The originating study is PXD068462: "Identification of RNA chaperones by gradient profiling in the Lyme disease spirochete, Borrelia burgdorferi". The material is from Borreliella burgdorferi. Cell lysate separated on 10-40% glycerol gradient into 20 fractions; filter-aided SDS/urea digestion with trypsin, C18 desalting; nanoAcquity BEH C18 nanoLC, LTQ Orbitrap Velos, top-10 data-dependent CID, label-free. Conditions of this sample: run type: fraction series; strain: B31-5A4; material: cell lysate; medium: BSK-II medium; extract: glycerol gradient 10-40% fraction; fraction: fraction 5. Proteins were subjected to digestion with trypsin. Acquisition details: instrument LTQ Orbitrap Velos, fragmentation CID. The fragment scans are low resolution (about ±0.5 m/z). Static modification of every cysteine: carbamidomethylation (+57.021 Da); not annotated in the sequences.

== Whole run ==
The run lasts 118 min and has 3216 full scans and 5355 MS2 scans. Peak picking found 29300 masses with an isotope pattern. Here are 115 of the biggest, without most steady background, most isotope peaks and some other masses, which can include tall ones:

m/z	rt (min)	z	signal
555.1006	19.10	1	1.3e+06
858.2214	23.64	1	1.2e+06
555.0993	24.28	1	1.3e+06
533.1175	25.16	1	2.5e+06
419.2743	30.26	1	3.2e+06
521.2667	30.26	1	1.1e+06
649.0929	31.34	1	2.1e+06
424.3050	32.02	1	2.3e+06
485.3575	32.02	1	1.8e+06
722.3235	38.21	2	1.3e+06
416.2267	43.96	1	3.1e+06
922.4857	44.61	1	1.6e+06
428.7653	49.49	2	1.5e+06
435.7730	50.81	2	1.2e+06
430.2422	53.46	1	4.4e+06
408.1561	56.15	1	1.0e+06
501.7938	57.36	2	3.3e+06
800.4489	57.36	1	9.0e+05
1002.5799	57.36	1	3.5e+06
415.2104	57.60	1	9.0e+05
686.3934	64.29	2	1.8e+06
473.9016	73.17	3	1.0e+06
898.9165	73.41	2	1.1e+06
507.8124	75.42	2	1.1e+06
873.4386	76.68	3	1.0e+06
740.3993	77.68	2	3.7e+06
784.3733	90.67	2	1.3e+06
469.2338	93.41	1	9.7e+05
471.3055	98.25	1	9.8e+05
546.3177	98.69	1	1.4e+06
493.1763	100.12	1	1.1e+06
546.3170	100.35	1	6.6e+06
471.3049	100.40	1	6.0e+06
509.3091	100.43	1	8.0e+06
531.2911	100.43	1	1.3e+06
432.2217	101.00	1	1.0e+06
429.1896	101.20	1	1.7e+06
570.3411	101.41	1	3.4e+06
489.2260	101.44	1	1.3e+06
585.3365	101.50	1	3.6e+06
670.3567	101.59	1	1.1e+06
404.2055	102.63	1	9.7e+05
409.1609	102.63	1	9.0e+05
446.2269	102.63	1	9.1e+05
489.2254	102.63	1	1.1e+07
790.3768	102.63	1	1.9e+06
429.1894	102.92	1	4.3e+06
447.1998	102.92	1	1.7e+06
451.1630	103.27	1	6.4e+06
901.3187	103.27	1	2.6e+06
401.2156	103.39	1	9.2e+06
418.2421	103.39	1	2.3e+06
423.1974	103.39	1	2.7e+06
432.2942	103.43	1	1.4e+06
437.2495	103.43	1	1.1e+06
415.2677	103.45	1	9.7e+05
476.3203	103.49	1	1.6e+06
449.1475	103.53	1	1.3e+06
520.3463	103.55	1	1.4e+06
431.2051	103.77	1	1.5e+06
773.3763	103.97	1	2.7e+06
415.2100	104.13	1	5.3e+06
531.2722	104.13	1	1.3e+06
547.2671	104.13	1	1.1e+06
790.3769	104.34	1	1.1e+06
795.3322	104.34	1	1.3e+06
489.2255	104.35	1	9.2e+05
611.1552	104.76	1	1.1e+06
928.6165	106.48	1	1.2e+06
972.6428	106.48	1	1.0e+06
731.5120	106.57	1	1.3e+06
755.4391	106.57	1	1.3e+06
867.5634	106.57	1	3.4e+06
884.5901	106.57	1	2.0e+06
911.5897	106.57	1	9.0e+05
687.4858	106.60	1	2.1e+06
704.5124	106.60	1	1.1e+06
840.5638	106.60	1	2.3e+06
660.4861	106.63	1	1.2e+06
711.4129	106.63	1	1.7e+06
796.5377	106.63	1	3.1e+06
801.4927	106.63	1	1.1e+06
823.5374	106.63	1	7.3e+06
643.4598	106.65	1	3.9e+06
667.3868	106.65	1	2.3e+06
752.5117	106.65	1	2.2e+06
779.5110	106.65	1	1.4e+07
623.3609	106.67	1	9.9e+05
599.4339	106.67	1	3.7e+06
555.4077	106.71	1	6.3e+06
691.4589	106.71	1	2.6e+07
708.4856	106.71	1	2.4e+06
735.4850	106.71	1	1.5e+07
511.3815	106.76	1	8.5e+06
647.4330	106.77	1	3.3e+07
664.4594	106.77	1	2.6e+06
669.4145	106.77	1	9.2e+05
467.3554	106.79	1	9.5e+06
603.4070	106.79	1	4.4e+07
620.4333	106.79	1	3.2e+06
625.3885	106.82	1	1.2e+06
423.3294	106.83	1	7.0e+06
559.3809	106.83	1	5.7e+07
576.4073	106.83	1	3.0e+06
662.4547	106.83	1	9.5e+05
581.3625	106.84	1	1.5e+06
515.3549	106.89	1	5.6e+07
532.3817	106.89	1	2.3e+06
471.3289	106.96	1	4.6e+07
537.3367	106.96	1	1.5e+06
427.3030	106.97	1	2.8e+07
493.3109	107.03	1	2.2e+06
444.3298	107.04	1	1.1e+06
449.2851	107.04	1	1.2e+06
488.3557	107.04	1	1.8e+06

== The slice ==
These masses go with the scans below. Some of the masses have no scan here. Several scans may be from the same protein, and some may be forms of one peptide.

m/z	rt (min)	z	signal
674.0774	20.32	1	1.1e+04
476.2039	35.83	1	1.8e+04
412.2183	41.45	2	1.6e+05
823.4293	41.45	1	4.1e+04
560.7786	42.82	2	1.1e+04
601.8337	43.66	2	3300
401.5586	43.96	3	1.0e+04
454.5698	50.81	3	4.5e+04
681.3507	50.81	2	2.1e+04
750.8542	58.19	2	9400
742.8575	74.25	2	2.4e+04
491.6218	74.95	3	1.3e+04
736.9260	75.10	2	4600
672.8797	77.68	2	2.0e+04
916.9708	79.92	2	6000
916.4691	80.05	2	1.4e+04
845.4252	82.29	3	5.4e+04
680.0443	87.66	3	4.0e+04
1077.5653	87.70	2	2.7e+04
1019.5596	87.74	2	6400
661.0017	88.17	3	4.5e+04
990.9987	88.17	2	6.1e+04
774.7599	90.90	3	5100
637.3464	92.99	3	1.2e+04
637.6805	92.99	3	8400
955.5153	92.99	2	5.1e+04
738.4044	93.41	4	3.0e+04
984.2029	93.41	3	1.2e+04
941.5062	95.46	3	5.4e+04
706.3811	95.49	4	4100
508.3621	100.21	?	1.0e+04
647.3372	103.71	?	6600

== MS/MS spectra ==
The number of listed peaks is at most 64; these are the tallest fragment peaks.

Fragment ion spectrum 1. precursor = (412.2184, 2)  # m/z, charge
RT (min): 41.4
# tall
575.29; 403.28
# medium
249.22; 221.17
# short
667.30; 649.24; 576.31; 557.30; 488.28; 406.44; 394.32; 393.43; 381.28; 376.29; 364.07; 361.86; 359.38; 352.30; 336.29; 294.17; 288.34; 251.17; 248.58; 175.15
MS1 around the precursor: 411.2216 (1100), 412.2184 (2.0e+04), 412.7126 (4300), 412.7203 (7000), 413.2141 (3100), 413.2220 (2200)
Assignments:
mz,ion
221.17,a(2)
249.22,b(2)
359.38,y(3)
403.28,parent-H2O^2
488.28,y(4)
557.30,y(5)-H2O
575.29,y(5)
576.31,y(5) iso1
Best candidate: TFSEAIR - 0.99

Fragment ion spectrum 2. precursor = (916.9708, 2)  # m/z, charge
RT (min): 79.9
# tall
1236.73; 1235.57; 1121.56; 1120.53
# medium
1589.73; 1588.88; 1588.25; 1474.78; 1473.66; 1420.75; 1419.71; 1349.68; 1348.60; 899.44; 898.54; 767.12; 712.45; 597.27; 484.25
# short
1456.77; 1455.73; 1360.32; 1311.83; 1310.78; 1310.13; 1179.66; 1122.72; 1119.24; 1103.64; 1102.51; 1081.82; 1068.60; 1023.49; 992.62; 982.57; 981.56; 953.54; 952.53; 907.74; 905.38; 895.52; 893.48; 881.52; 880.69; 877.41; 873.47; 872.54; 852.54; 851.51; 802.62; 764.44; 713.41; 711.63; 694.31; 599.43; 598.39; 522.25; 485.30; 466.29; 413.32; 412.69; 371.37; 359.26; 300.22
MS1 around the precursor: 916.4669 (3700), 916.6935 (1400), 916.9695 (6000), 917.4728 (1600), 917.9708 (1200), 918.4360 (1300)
Assignments:
mz,ion
300.22,b(3)
359.26,y(3)
413.32,b(4)
466.29,b(5)-H2O
484.25,b(5)
485.30,b(5) iso1
522.25,y(4)
597.27,b(6)
598.39,b(6) iso1
694.31,b(7)-H2O
712.45,b(7)
713.41,b(7) iso1
764.44,y(6)
767.12,y(14)^2
802.62,y(15)^2
851.51,y(7)
907.74,parent-H2O^2
952.53,y(8)
981.56,b(10)
982.57,b(10) iso1
1023.49,y(9)
1068.60,b(11)
1102.51,y(10)-H2O
1120.53,y(10)
1121.56,y(10) iso1
1179.66,b(12)-H2O
1235.57,y(11)
1236.73,y(11) iso1
1310.78,b(13)
1311.83,b(13) iso1
1348.60,y(12)
1349.68,y(12) iso1
1419.71,y(13)
1420.75,y(13) iso1
1455.73,b(14)-H2O
1456.77,b(14)-H2O iso1
1473.66,b(14)
1474.78,b(14) iso1
1588.88,b(15)
1589.73,b(15) iso1
Best candidate: DIAIALDPATSELYDPK selected as M+1 - 0.99

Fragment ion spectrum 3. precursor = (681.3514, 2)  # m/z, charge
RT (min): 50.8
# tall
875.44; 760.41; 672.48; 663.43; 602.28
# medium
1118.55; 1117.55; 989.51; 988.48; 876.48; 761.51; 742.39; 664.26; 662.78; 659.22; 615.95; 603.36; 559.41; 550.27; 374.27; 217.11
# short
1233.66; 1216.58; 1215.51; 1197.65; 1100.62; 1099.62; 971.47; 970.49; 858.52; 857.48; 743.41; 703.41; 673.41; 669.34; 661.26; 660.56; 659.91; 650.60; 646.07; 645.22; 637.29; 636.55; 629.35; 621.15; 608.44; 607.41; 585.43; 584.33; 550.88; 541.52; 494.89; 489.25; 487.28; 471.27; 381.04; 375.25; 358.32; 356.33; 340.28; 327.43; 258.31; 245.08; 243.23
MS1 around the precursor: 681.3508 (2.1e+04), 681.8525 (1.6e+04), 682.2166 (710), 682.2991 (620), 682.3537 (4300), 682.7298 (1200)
Assignments:
mz,ion
217.11,a(2)
245.08,b(2)
374.27,b(3)
375.25,b(3) iso1
494.89,y(9)^2
550.27,y(10)-H2O^2
559.41,y(10)^2
602.28,b(5) or y(5)
615.95,y(11)^2
659.22,b(6)
672.48,parent-H2O^2
703.41,y(6)
742.39,y(7)-H2O or b(7)-H2O
760.41,y(7)
761.51,y(7) iso1
875.44,y(8)
876.48,y(8) iso1
970.49,y(9)-H2O
988.48,y(9)
989.51,y(9) iso1
1099.62,y(10)-H2O
1117.55,y(10)
1118.55,y(10) iso1
1197.65,b(11)-H2O
1215.51,b(11)
1216.58,b(11) iso1
Best candidate: MLELDGTPTKEK - 0.99

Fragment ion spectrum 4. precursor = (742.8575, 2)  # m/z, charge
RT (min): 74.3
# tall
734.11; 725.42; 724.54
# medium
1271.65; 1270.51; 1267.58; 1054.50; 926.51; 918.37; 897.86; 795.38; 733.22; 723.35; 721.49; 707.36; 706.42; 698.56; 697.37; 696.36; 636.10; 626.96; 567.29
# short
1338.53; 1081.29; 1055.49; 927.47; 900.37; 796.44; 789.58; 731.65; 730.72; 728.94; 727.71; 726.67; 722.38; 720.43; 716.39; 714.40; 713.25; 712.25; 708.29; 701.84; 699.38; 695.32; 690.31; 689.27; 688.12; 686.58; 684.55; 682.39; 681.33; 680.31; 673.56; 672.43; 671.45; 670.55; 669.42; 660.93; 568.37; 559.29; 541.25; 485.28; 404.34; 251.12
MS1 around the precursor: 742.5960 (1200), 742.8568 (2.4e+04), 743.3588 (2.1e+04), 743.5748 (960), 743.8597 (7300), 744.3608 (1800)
Assignments:
mz,ion
404.34,y(3)
541.25,b(5)-H2O
559.29,b(5)
567.29,y(4)
568.37,y(4) iso1
626.96,y(10)-H2O^2
636.10,y(10)^2
672.43,b(6)-H2O
690.31,b(6)
696.36,y(5)
734.11,parent-H2O^2
795.38,y(6)
796.44,y(6) iso1
900.37,b(8)-H2O
918.37,b(8)
926.51,y(7)
927.47,y(7) iso1
1054.50,y(8)
1055.49,y(8) iso1
1267.58,b(10)
1270.51,y(10)
1271.65,y(10) iso1
1338.53,b(11)
Best candidate: LTSEQMVEYWAK - 0.99

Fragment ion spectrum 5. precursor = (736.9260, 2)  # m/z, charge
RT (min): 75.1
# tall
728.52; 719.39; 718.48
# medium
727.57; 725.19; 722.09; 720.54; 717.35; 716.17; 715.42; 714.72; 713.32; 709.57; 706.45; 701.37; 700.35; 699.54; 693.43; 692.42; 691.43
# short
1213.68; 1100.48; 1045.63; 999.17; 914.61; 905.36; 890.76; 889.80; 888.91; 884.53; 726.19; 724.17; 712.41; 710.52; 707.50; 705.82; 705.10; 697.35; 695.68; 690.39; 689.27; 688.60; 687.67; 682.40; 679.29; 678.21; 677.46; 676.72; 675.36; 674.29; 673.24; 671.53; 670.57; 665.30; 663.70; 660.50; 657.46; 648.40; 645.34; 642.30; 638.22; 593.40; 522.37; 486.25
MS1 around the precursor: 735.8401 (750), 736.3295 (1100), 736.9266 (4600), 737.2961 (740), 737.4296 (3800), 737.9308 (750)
Assignments:
mz,ion
486.25,y(4)
697.35,b(7)-H2O
715.42,b(7)
727.57,parent-H2O^2
914.61,y(9)
1045.63,y(10)
1100.48,b(11)
1213.68,b(12)
Best candidate: KGIEMGVANSILIK - 0.98

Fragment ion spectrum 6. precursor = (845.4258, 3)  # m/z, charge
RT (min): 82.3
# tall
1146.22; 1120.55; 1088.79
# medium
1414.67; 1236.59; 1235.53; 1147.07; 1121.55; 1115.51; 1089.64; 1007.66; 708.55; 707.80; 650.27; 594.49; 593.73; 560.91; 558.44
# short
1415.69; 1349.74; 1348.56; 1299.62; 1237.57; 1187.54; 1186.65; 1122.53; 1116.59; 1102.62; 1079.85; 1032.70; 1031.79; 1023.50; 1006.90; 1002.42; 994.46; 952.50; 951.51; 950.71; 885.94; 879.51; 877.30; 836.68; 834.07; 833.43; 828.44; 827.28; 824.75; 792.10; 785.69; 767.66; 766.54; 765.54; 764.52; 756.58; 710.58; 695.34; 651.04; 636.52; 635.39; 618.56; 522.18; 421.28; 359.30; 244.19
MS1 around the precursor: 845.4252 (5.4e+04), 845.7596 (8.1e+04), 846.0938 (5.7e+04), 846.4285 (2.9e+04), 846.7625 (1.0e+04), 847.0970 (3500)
Assignments:
mz,ion
244.19,y(2)
359.30,y(3)
421.28,b(4)
522.18,y(4)
558.44,b(11)^2
560.91,y(10)^2
593.73,b(12)^2
635.39,y(5)
650.27,b(13)^2
707.80,b(14)^2
756.58,b(15)^2
792.10,b(16)^2
885.94,b(18)^2
950.71,b(19)^2
952.50,y(8)
1002.42,b(10)
1006.90,b(20)^2
1023.50,y(9)
1088.79,b(21)^2
1102.62,y(10)-H2O
1115.51,b(11)
1116.59,b(11) iso1
1120.55,y(10)
1121.55,y(10) iso1
1146.22,b(22)^2
1186.65,b(12)
1187.54,b(12) iso1
1235.53,y(11)
1236.59,y(11) iso1
1299.62,b(13)
1348.56,y(12)
1349.74,y(12) iso1
1414.67,b(14)
1415.69,b(14) iso1
Best candidate: AGYEPGKDIAIALDPATSELYDPK - 0.99

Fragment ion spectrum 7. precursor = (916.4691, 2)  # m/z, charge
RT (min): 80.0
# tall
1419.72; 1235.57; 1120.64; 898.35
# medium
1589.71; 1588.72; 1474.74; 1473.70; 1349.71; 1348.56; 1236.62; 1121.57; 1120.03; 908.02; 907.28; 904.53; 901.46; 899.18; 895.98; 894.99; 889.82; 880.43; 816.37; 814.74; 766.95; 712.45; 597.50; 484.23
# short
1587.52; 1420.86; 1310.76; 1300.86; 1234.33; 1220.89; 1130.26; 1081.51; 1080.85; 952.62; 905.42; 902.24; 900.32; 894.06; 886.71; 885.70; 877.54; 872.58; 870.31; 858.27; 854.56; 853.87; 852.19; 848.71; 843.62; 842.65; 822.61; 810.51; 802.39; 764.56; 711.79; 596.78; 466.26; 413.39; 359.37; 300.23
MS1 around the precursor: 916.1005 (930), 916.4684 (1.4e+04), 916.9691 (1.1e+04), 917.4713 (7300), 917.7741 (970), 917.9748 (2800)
Compared with scan 6, this peptide measures about 702.33 Da lighter. Shared peaks include that scan's y(10), y(11) and y(12). Moved by the same mass: scan 6's b(10) to 300.23 (b(3) here), b(11) to 413.39 (b(4) here), b(12) to 484.23 (b(5) here), b(13) to 597.50 (b(6) here), b(14) to 712.45 (b(7) here).
Assignments:
mz,ion
300.23,b(3)
413.39,b(4)
466.26,b(5)-H2O
484.23,b(5)
597.50,b(6)
712.45,b(7)
766.95,y(14)^2
802.39,y(15)^2
880.43,b(9)
907.28,parent-H2O^2
1120.64,y(10)
1121.57,y(10) iso1
1235.57,y(11)
1236.62,y(11) iso1
1310.76,b(13)
1348.56,y(12)
1349.71,y(12) iso1
1419.72,y(13)
1420.86,y(13) iso1
1473.70,b(14)
1474.74,b(14) iso1
1588.72,b(15)
1589.71,b(15) iso1
Best candidate: DIAIALDPATSELYDPK - 0.99

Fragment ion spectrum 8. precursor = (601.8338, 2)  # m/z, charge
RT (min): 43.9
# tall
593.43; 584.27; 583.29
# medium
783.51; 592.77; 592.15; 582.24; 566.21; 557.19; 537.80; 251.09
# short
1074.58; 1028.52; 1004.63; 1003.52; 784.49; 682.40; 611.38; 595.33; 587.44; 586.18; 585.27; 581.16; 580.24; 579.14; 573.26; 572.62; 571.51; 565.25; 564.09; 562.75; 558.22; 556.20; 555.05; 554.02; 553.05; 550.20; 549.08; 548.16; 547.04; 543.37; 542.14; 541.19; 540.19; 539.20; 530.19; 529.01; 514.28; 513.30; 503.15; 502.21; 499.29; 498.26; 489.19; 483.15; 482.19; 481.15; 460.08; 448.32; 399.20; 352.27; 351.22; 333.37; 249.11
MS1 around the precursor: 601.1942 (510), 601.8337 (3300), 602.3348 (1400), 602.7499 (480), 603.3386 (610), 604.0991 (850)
Assignments:
mz,ion
399.20,y(3)
498.26,y(4)
537.80,y(10)^2
592.15,b(6)
592.77,parent-H2O^2
611.38,y(5)
682.40,y(6)
783.51,y(7)
784.49,y(7) iso1
1003.52,y(9)
1004.63,y(9) iso1
1028.52,b(10)
1074.58,y(10)
Best candidate: KAGYTAIVSHR - 0.99

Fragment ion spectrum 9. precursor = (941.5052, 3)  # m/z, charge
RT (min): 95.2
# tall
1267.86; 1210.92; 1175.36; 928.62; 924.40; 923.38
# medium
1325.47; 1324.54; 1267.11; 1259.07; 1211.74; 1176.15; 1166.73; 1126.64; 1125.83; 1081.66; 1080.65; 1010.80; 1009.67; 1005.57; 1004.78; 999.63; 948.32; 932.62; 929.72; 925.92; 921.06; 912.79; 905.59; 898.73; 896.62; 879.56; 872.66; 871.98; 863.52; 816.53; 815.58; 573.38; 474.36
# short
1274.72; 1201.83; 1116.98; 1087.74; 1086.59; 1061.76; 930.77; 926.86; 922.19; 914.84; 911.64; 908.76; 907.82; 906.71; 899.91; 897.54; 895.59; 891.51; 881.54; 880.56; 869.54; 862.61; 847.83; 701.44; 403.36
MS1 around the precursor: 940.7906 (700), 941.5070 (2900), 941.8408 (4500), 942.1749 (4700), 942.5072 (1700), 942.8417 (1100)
Assignments:
mz,ion
403.36,y(3)
474.36,y(4)
573.38,y(5)
701.44,y(6)
815.58,y(7)
816.53,y(7) iso1
871.98,y(16)^2
879.56,b(8)-NH3
880.56,b(8)-NH3 iso1
896.62,b(8)
898.73,y(17)-H2O^2
907.82,y(17)^2
911.64,y(8)-NH3
912.79,b(17)^2
928.62,y(8)
929.72,y(8) iso1
948.32,b(18)^2
999.63,y(9)
1004.78,b(19)^2
1009.67,b(9)
1010.80,b(9) iso1
1061.76,b(20)^2
1080.65,b(10)
1081.66,b(10) iso1
1086.59,y(10)
1125.83,b(21)^2
1175.36,b(22)^2
1201.83,b(23)-H2O^2
1210.92,b(23)^2
1267.11,b(24)^2
1274.72,y(12)
Best candidate: AIENIKNIIAPELEGMSALNQVAIDR - 0.99

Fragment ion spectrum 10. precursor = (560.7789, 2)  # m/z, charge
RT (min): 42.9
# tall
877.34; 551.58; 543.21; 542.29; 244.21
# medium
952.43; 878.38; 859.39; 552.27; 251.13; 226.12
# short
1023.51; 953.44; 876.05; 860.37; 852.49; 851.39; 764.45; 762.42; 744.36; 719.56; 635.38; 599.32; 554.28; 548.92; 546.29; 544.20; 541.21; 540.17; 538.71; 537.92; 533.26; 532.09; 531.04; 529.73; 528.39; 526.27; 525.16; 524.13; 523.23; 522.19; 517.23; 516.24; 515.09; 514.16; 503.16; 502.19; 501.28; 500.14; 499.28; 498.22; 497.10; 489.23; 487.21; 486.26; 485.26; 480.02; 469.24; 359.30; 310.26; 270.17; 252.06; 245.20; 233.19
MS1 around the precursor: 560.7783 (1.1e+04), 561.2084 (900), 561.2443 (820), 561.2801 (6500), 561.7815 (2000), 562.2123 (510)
Relative to scan 7, this peptide measures about 711.38 Da lighter. Moved by the same mass: scan 7's b(13) to 599.32 (b(6) here), b(14) to 762.42 (b(7) here), b(15) to 877.34 (b(8) here).
Assignments:
mz,ion
226.12,y(2)-H2O
244.21,y(2)
270.17,b(3)
359.30,y(3)
486.26,b(5)
522.19,y(4)
551.58,parent-H2O^2
599.32,b(6)
635.38,y(5)
744.36,b(7)-H2O
762.42,b(7)
764.45,y(6)
851.39,y(7)
852.49,y(7) iso1
859.39,b(8)-H2O
860.37,b(8)-H2O iso1
877.34,b(8)
878.38,b(8) iso1
952.43,y(8)
953.44,y(8) iso1
1023.51,y(9)
Best candidate: PATSELYDPK - 0.99

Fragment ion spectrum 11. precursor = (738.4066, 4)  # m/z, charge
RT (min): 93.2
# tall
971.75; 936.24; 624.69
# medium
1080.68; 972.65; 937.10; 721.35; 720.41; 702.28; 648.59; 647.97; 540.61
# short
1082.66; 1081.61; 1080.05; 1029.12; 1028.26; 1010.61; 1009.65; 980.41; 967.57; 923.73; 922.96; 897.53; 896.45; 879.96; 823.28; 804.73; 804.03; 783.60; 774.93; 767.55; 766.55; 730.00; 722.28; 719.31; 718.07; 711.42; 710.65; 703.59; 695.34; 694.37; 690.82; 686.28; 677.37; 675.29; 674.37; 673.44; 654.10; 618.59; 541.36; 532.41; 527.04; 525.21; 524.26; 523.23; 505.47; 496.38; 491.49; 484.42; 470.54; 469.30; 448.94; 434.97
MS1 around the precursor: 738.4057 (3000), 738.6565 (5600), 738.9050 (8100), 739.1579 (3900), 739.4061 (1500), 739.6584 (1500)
Compared with scan 9, the neutral mass is about 128.10 Da heavier. The peaks in common include scan 9's b(8), b(9) and b(10). Moved by the same mass, divided by the ion's charge: scan 9's y(16)^2 to 936.24 (y(17)^2 here), y(17)^2 to 971.75 (y(18)^2 here).
Assignments:
mz,ion
541.36,b(5)
624.69,y(17)^3
702.28,y(13)^2 or b(13)-NH3^2
896.45,b(8)
897.53,b(8) iso1
936.24,y(17)^2
971.75,y(18)^2
1009.65,b(9)
1028.26,y(19)^2
1080.68,b(10)
1081.61,b(10) iso1
Best candidate: AIENIKNIIAPELEGMSALNQVAIDRK - 0.90

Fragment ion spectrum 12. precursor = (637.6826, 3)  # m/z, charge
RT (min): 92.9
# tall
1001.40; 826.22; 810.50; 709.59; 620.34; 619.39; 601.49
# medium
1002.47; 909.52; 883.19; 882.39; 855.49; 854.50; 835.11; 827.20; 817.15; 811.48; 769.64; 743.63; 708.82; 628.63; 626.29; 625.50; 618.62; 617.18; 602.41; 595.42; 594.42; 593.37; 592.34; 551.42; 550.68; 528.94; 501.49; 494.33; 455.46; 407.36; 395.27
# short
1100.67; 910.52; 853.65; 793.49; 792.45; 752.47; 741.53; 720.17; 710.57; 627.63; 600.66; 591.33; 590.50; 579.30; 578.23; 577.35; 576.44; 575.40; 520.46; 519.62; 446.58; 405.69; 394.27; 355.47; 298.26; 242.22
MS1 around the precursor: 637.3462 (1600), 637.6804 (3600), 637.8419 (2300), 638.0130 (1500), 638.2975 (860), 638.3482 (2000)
Assignments:
mz,ion
298.26,y(5)^2
407.36,y(3)
455.46,y(8)^2
494.33,y(4)
501.49,b(9)^2
528.94,y(9)^2
550.68,b(10)^2
576.44,y(10)-H2O^2
592.34,b(11)-H2O^2
595.42,y(5)
601.49,b(11)^2
708.82,b(13)^2
741.53,b(7)
743.63,b(14)-H2O^2
752.47,b(14)^2
792.45,y(7)-H2O
810.50,y(7)
811.48,y(7) iso1
817.15,b(15)-H2O^2
826.22,b(15)^2
835.11,y(15)^2
854.50,b(8)
855.49,b(8) iso1
882.39,b(16)^2
909.52,y(8)
910.52,y(8) iso1
1100.67,b(10)
Best candidate: IQLVGDDLFVTNTSFLK selected as M+1 - 0.99

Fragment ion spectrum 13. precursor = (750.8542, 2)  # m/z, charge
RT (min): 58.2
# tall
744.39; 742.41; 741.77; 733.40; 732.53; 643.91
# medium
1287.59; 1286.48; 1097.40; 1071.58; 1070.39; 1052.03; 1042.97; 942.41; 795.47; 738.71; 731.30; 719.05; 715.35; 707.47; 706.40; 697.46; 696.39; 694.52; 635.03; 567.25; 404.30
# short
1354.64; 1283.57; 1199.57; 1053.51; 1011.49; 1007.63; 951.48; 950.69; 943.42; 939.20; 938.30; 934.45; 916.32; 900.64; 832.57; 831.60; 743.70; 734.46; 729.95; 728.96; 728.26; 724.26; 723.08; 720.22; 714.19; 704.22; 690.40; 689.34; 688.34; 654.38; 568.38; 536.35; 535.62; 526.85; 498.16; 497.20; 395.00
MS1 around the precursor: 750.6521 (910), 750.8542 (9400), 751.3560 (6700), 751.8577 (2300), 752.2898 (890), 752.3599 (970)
Compared with scan 4, the neutral mass is about 15.99 Da heavier. Recurring here: that scan's y(3), y(4), y(5) and y(6). Shifted by that mass: scan 4's b(6) to 706.40, b(8) to 934.45, b(10) to 1283.57, b(11) to 1354.64, y(7) to 942.41.
Assignments:
mz,ion
404.30,y(3)
526.85,y(8)-H2O^2
567.25,y(4)
568.38,y(4) iso1
635.03,y(10)-H2O^2
643.91,y(10)^2
688.34,b(6)-H2O
694.52,y(11)^2
696.39,y(5)
697.46,y(5) iso1
706.40,b(6)
741.77,parent-H2O^2
795.47,y(6)
916.32,b(8)-H2O
934.45,b(8)
942.41,y(7)
943.42,y(7) iso1
1053.51,y(8)-NH3
1070.39,y(8)
1071.58,y(8) iso1
1097.40,b(9)
1199.57,y(9)
1283.57,b(10)
1286.48,y(10)
1287.59,y(10) iso1
1354.64,b(11)
Best candidate: LTSEQM[+15.9949]VEYWAK - 0.99

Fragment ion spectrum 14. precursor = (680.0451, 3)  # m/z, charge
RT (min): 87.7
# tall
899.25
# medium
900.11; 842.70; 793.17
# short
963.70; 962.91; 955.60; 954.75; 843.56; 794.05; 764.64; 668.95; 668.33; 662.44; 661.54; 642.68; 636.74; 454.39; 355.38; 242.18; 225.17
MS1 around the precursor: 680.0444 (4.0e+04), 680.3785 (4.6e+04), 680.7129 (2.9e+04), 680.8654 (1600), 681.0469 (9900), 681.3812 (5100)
Assignments:
mz,ion
242.18,b(2)
355.38,b(3)
454.39,b(4)
642.68,y(17)^3
793.17,y(14)^2
842.70,y(15)^2
899.25,y(16)^2
Best candidate: IQLVGDDLFVTNTSFLKK - 0.90

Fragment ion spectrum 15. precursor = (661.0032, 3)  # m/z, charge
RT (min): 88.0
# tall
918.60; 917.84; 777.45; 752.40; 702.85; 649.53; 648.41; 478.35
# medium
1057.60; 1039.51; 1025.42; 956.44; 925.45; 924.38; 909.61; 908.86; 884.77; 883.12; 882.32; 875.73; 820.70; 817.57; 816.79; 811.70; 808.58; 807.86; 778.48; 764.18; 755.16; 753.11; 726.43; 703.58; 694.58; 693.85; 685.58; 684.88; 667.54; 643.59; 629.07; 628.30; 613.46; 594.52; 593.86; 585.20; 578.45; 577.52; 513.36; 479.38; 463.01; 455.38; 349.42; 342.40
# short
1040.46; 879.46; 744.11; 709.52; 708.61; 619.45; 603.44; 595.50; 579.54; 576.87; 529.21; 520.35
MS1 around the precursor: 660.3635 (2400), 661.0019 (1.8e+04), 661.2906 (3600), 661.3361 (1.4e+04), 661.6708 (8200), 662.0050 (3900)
Assignments:
mz,ion
342.40,b(3)
349.42,y(3)
455.38,b(4)
463.01,y(8)^2
478.35,y(4)
479.38,y(4) iso1
513.36,y(9)^2
520.35,b(10)-H2O^2
577.52,y(5)
578.45,y(5) iso1
593.86,b(11)-H2O^2
613.46,b(6)
619.45,y(11)-H2O^2
628.30,y(11)^2
648.41,y(6)
667.54,b(12)^2
684.88,y(12)^2
702.85,b(13)^2
726.43,b(7) or y(13)-H2O^2
752.40,b(14)^2
764.18,y(14)^2
777.45,y(7)
778.48,y(7) iso1
816.79,b(15)^2
820.70,y(15)^2
884.77,y(16)^2
917.84,b(17)^2
1057.60,b(10)
Best candidate: VNQIGTLTETFEAVEMAK - 0.99

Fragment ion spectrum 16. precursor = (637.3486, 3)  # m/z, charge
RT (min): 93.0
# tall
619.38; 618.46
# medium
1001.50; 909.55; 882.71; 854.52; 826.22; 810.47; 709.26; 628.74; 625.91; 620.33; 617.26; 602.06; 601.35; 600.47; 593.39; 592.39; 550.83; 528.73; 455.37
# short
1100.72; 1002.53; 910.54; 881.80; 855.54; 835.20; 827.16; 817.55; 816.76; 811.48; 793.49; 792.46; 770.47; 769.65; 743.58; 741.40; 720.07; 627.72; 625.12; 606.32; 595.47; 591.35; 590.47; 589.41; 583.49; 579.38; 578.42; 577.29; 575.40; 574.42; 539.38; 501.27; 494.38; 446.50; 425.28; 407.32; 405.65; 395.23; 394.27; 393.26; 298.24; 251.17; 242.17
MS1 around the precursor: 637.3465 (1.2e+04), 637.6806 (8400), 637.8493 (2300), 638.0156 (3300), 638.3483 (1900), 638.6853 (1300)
Assignments:
mz,ion
298.24,y(5)^2
407.32,y(3)
455.37,y(8)^2
501.27,b(9)^2
528.73,y(9)^2
550.83,b(10)^2
592.39,b(11)-H2O^2
595.47,y(5)
601.35,b(11)^2
709.26,b(13)^2 or y(6)
741.40,b(7)
792.46,y(7)-H2O
810.47,y(7)
811.48,y(7) iso1
826.22,b(15)^2 or y(15)-H2O^2
835.20,y(15)^2
854.52,b(8)
855.54,b(8) iso1
882.71,b(16)^2
909.55,y(8)
910.54,y(8) iso1
1001.50,b(9)
1002.53,b(9) iso1
1100.72,b(10)
Best candidate: IQLVGDDLFVTNTSFLK - 0.99

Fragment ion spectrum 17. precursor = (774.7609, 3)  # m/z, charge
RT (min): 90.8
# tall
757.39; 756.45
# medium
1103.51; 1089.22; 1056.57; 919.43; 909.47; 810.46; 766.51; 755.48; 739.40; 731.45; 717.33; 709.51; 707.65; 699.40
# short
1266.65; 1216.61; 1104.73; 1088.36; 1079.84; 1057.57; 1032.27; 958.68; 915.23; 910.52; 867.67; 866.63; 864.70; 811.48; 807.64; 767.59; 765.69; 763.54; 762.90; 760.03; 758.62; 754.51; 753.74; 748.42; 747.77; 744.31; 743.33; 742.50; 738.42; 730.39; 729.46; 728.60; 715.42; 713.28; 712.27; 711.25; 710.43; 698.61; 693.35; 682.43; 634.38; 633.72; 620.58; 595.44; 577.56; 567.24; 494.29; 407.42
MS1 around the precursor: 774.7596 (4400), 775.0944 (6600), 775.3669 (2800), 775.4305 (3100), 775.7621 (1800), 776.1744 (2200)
Against scan 16, this peptide measures about 412.24 Da heavier. Recurring here: that scan's y(3), y(5), y(7) and y(8). Shifted by that mass, divided by the ion's charge: that scan's b(9)^2 to 707.65 (b(13)^2 here), b(10)^2 to 757.39 (b(14)^2 here), b(11)^2 to 807.64 (b(15)^2 here).
Assignments:
mz,ion
407.42,y(3)
494.29,y(4)
595.44,y(5)
698.61,b(13)-H2O^2
707.65,b(13)^2
709.51,y(6)
710.43,y(6) iso1
739.40,a(7)
757.39,b(14)^2
807.64,b(15)^2
810.46,y(7)
811.48,y(7) iso1
864.70,b(16)^2
866.63,b(8)
867.67,b(8) iso1
909.47,y(8)
910.52,y(8) iso1
915.23,b(17)^2
958.68,b(18)^2
1032.27,b(19)^2
1056.57,y(9)
1057.57,y(9) iso1
Best candidate: IGNKIQLVGDDLFVTNTSFLK - 0.99

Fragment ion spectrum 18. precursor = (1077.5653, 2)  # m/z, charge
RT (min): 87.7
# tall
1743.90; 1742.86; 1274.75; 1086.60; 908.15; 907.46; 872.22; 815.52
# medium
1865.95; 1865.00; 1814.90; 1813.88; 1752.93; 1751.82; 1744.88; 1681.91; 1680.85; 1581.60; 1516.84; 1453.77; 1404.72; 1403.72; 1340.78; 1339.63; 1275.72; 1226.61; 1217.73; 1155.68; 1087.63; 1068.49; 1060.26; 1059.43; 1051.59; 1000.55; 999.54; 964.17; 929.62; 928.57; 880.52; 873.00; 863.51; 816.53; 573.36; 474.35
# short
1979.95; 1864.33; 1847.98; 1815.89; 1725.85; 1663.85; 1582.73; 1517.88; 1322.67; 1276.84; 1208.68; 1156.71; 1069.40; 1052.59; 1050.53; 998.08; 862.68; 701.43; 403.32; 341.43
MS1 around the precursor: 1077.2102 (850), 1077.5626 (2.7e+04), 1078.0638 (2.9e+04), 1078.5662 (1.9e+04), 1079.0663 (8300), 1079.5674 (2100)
Compared with scan 9, the neutral mass is about 668.38 Da lighter. Recurring here: scan 9's y(6), y(7), y(8), y(9), y(10), y(12), y(16)^2 and y(17)^2.
Assignments:
mz,ion
403.32,y(3)
474.35,y(4)
573.36,y(5)
701.43,y(6)
815.52,y(7)
816.53,y(7) iso1
863.51,b(8)-NH3
872.22,y(16)^2
880.52,b(8)
907.46,y(17)^2
928.57,y(8)
929.62,y(8) iso1
964.17,y(18)^2
999.54,y(9)
1000.55,y(9) iso1
1050.53,b(10)-H2O
1051.59,b(10)-NH3
1052.59,b(10)-NH3 iso1
1086.60,y(10)
1087.63,y(10) iso1
1155.68,b(11)
1156.71,b(11) iso1
1208.68,b(12)-H2O
1217.73,y(11)
1226.61,b(12)
1274.75,y(12)
1275.72,y(12) iso1
1322.67,b(13)-NH3
1339.63,b(13)
1340.78,b(13) iso1
1403.72,y(13)
1404.72,y(13) iso1
1453.77,b(14)
1516.84,y(14)
1517.88,y(14) iso1
1663.85,b(16)-NH3
1680.85,b(16)
1681.91,b(16) iso1
1725.85,y(16)-NH3
1742.86,y(16)
1743.90,y(16) iso1
1751.82,b(17)
1752.93,b(17) iso1
1813.88,y(17)
1814.90,y(17) iso1
1847.98,b(18)-NH3
1865.00,b(18)
1865.95,b(18) iso1
1979.95,b(19)
Best candidate: NIIAPELEGMSALNQVAIDR - 0.99

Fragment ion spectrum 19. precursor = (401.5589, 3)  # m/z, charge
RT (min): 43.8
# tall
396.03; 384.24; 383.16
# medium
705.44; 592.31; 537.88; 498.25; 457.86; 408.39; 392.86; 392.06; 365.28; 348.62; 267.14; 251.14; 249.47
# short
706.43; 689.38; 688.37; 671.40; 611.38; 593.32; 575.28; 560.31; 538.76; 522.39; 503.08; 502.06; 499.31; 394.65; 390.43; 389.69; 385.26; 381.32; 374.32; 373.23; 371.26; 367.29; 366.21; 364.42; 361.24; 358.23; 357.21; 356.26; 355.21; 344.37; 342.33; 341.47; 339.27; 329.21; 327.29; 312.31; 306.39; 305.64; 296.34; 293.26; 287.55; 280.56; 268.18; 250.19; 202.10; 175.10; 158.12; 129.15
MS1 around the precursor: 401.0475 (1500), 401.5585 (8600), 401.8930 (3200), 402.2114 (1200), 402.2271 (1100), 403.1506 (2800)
The same neutral mass as scan 8, at another charge and at about the same time. The peaks in common include scan 8's b(6), y(4), y(5) and y(10)^2.
Assignments:
mz,ion
175.10,y(1)
306.39,y(5)^2
312.31,y(2)
498.25,y(4)
499.31,y(4) iso1
537.88,y(10)^2
592.31,b(6)
593.32,b(6) iso1
611.38,y(5)
705.44,b(7)
706.43,b(7) iso1
Best candidate: KAGYTAIVSHR - 0.99

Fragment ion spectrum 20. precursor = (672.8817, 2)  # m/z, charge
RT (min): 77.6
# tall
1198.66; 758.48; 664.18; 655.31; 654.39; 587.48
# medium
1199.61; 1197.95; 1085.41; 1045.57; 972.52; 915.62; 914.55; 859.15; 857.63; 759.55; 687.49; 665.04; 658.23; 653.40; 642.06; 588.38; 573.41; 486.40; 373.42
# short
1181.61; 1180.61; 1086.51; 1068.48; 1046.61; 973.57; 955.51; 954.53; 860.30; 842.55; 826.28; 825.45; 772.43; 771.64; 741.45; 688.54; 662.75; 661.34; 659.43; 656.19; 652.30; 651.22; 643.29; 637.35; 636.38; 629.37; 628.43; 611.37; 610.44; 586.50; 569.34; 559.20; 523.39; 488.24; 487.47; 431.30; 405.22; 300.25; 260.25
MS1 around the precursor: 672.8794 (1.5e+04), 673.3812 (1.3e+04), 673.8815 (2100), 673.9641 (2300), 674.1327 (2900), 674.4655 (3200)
Relative to scan 5, this peptide measures about 128.09 Da lighter. Shared peaks include that scan's y(4), y(9) and y(10). Shifted by that mass: that scan's b(11) to 972.52 (b(10) here).
Assignments:
mz,ion
260.25,y(2)
300.25,b(3)
373.42,y(3)
431.30,b(4)
486.40,y(4)
487.47,y(4) iso1
488.24,b(5)
523.39,y(10)^2
569.34,b(6)-H2O
573.41,y(5)
658.23,b(7)
664.18,parent-H2O^2
687.49,y(6)
688.54,y(6) iso1
741.45,y(7)-NH3
758.48,y(7)
759.55,y(7) iso1
772.43,b(8)
857.63,y(8)
914.55,y(9)
915.62,y(9) iso1
954.53,b(10)-H2O
955.51,b(10)-NH3
972.52,b(10)
973.57,b(10) iso1
1045.57,y(10)
1046.61,y(10) iso1
1068.48,b(11)-NH3
1180.61,b(12)-H2O
1181.61,b(12)-NH3
1198.66,b(12)
1199.61,b(12) iso1
Best candidate: GIEMGVANSILIK - 0.99

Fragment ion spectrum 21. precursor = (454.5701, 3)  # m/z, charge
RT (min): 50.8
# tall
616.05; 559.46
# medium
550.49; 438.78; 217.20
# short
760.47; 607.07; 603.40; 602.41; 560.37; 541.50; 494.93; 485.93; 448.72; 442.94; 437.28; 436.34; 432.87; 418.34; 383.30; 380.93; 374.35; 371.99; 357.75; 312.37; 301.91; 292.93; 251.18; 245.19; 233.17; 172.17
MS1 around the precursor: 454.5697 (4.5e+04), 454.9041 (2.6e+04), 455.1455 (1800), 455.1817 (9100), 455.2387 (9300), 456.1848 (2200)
The same neutral mass as scan 3, at another charge and at about the same time. Shared peaks include that scan's b(2), y(9)^2, y(10)^2 and y(11)^2.
Assignments:
mz,ion
217.20,a(2)
245.19,b(2)
448.72,parent-H2O^3
494.93,y(9)^2
550.49,y(10)-H2O^2
559.46,y(10)^2
607.07,y(11)-H2O^2
616.05,y(11)^2
Best candidate: MLELDGTPTKEK - 0.90

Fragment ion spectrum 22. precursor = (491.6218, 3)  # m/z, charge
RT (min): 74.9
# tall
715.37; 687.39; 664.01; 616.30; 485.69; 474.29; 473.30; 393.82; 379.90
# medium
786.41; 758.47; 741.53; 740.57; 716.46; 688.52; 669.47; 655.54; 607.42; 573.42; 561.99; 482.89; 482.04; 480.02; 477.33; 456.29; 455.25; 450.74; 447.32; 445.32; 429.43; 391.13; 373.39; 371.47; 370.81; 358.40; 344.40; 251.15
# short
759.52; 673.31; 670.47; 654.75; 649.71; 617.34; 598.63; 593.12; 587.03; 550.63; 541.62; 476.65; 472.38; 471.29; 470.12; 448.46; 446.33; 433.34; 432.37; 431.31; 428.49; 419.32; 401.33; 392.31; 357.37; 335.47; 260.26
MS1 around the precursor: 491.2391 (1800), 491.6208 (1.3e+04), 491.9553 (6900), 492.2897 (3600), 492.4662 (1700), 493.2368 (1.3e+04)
Relative to scan 20, this peptide measures about 128.09 Da heavier. Shared peaks include scan 20's y(2), y(3), y(5), y(6) and y(7). Moved by the same mass: that scan's b(5) to 616.30 (b(6) here), b(7) to 786.41 (b(8) here).
Assignments:
mz,ion
260.26,y(2)
344.40,y(6)^2
358.40,b(7)^2
373.39,y(3)
379.90,y(7)^2
393.82,b(8)^2
429.43,y(8)^2
450.74,b(9)^2
485.69,parent-H2O^3
573.42,y(5)
607.42,b(12)^2
616.30,b(6)
617.34,b(6) iso1
664.01,b(13)^2
687.39,y(6)
688.52,y(6) iso1
715.37,b(7)
716.46,b(7) iso1
758.47,y(7)
759.52,y(7) iso1
786.41,b(8)
Best candidate: KGIEMGVANSILIK - 0.99

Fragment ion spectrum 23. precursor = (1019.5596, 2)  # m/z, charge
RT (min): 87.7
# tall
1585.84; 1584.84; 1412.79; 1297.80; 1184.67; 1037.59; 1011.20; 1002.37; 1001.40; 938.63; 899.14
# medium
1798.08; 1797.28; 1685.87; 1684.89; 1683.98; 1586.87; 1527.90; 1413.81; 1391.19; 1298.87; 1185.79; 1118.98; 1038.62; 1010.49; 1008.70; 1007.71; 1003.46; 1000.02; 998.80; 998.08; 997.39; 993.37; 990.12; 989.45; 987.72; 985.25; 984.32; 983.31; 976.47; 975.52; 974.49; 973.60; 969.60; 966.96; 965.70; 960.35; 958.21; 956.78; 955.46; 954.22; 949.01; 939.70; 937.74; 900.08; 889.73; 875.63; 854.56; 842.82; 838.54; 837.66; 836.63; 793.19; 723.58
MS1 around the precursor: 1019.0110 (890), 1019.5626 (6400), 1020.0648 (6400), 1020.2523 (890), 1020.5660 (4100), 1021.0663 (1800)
The same neutral mass as scan 14, in a different charge state and at about the same time. Shared peaks include scan 14's y(14)^2, y(15)^2 and y(16)^2.
Assignments:
mz,ion
723.58,y(6)
793.19,y(14)^2
842.82,y(15)^2
854.56,b(8)
899.14,y(16)^2
938.63,y(8)
939.70,y(8) iso1
1001.40,b(9)
1010.49,parent-H2O^2
1037.59,y(9)
1038.62,y(9) iso1
1184.67,y(10)
1185.79,y(10) iso1
1297.80,y(11)
1298.87,y(11) iso1
1412.79,y(12)
1413.81,y(12) iso1
1527.90,y(13)
1584.84,y(14)
1585.84,y(14) iso1
1683.98,y(15)
1684.89,y(15) iso1
Best candidate: IQLVGDDLFVTNTSFLKK - 0.99

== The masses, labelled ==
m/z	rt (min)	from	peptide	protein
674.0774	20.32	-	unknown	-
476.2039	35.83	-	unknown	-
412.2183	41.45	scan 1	TFSEAIR	eno
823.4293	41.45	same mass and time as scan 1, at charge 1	TFSEAIR	eno
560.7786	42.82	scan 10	PATSELYDPK	eno
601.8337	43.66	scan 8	KAGYTAIVSHR	eno
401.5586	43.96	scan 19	KAGYTAIVSHR	eno
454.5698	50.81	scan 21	MLELDGTPTKEK	eno
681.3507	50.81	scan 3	MLELDGTPTKEK	eno
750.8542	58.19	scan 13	LTSEQM[+15.9949]VEYWAK	eno
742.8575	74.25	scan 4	LTSEQMVEYWAK	eno
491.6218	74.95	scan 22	KGIEMGVANSILIK	eno
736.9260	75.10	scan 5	KGIEMGVANSILIK	eno
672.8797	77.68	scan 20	GIEMGVANSILIK	eno
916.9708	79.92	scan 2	DIAIALDPATSELYDPK selected as M+1	eno
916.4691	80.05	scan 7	DIAIALDPATSELYDPK	eno
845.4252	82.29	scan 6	AGYEPGKDIAIALDPATSELYDPK	eno
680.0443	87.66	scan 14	IQLVGDDLFVTNTSFLKK	eno
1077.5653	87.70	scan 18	NIIAPELEGMSALNQVAIDR	eno
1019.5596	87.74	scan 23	IQLVGDDLFVTNTSFLKK	eno
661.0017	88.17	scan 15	VNQIGTLTETFEAVEMAK	eno
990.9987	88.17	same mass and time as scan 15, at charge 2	VNQIGTLTETFEAVEMAK	eno
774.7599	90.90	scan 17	IGNKIQLVGDDLFVTNTSFLK	eno
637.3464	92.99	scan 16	IQLVGDDLFVTNTSFLK	eno
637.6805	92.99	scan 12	IQLVGDDLFVTNTSFLK selected as M+1	eno
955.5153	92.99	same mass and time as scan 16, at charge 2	IQLVGDDLFVTNTSFLK	eno
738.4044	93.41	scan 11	AIENIKNIIAPELEGMSALNQVAIDRK	eno
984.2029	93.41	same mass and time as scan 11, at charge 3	AIENIKNIIAPELEGMSALNQVAIDRK	eno
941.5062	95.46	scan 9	AIENIKNIIAPELEGMSALNQVAIDR	eno
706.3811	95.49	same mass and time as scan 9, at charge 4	AIENIKNIIAPELEGMSALNQVAIDR	eno
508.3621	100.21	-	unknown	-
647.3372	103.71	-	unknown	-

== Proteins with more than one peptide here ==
- Scans 1, 2, 3, 4, 5, 6, 7, 8, 9, 10, 11, 12, 13, 14, 15, 16, 17, 18, 19, 20, 21, 22 and 23: 16 peptides of Enolase (eno, O51312). These scans cover residues 68-106, 175-181, 230-253, 267-278 and 307-370 of its 433 residues.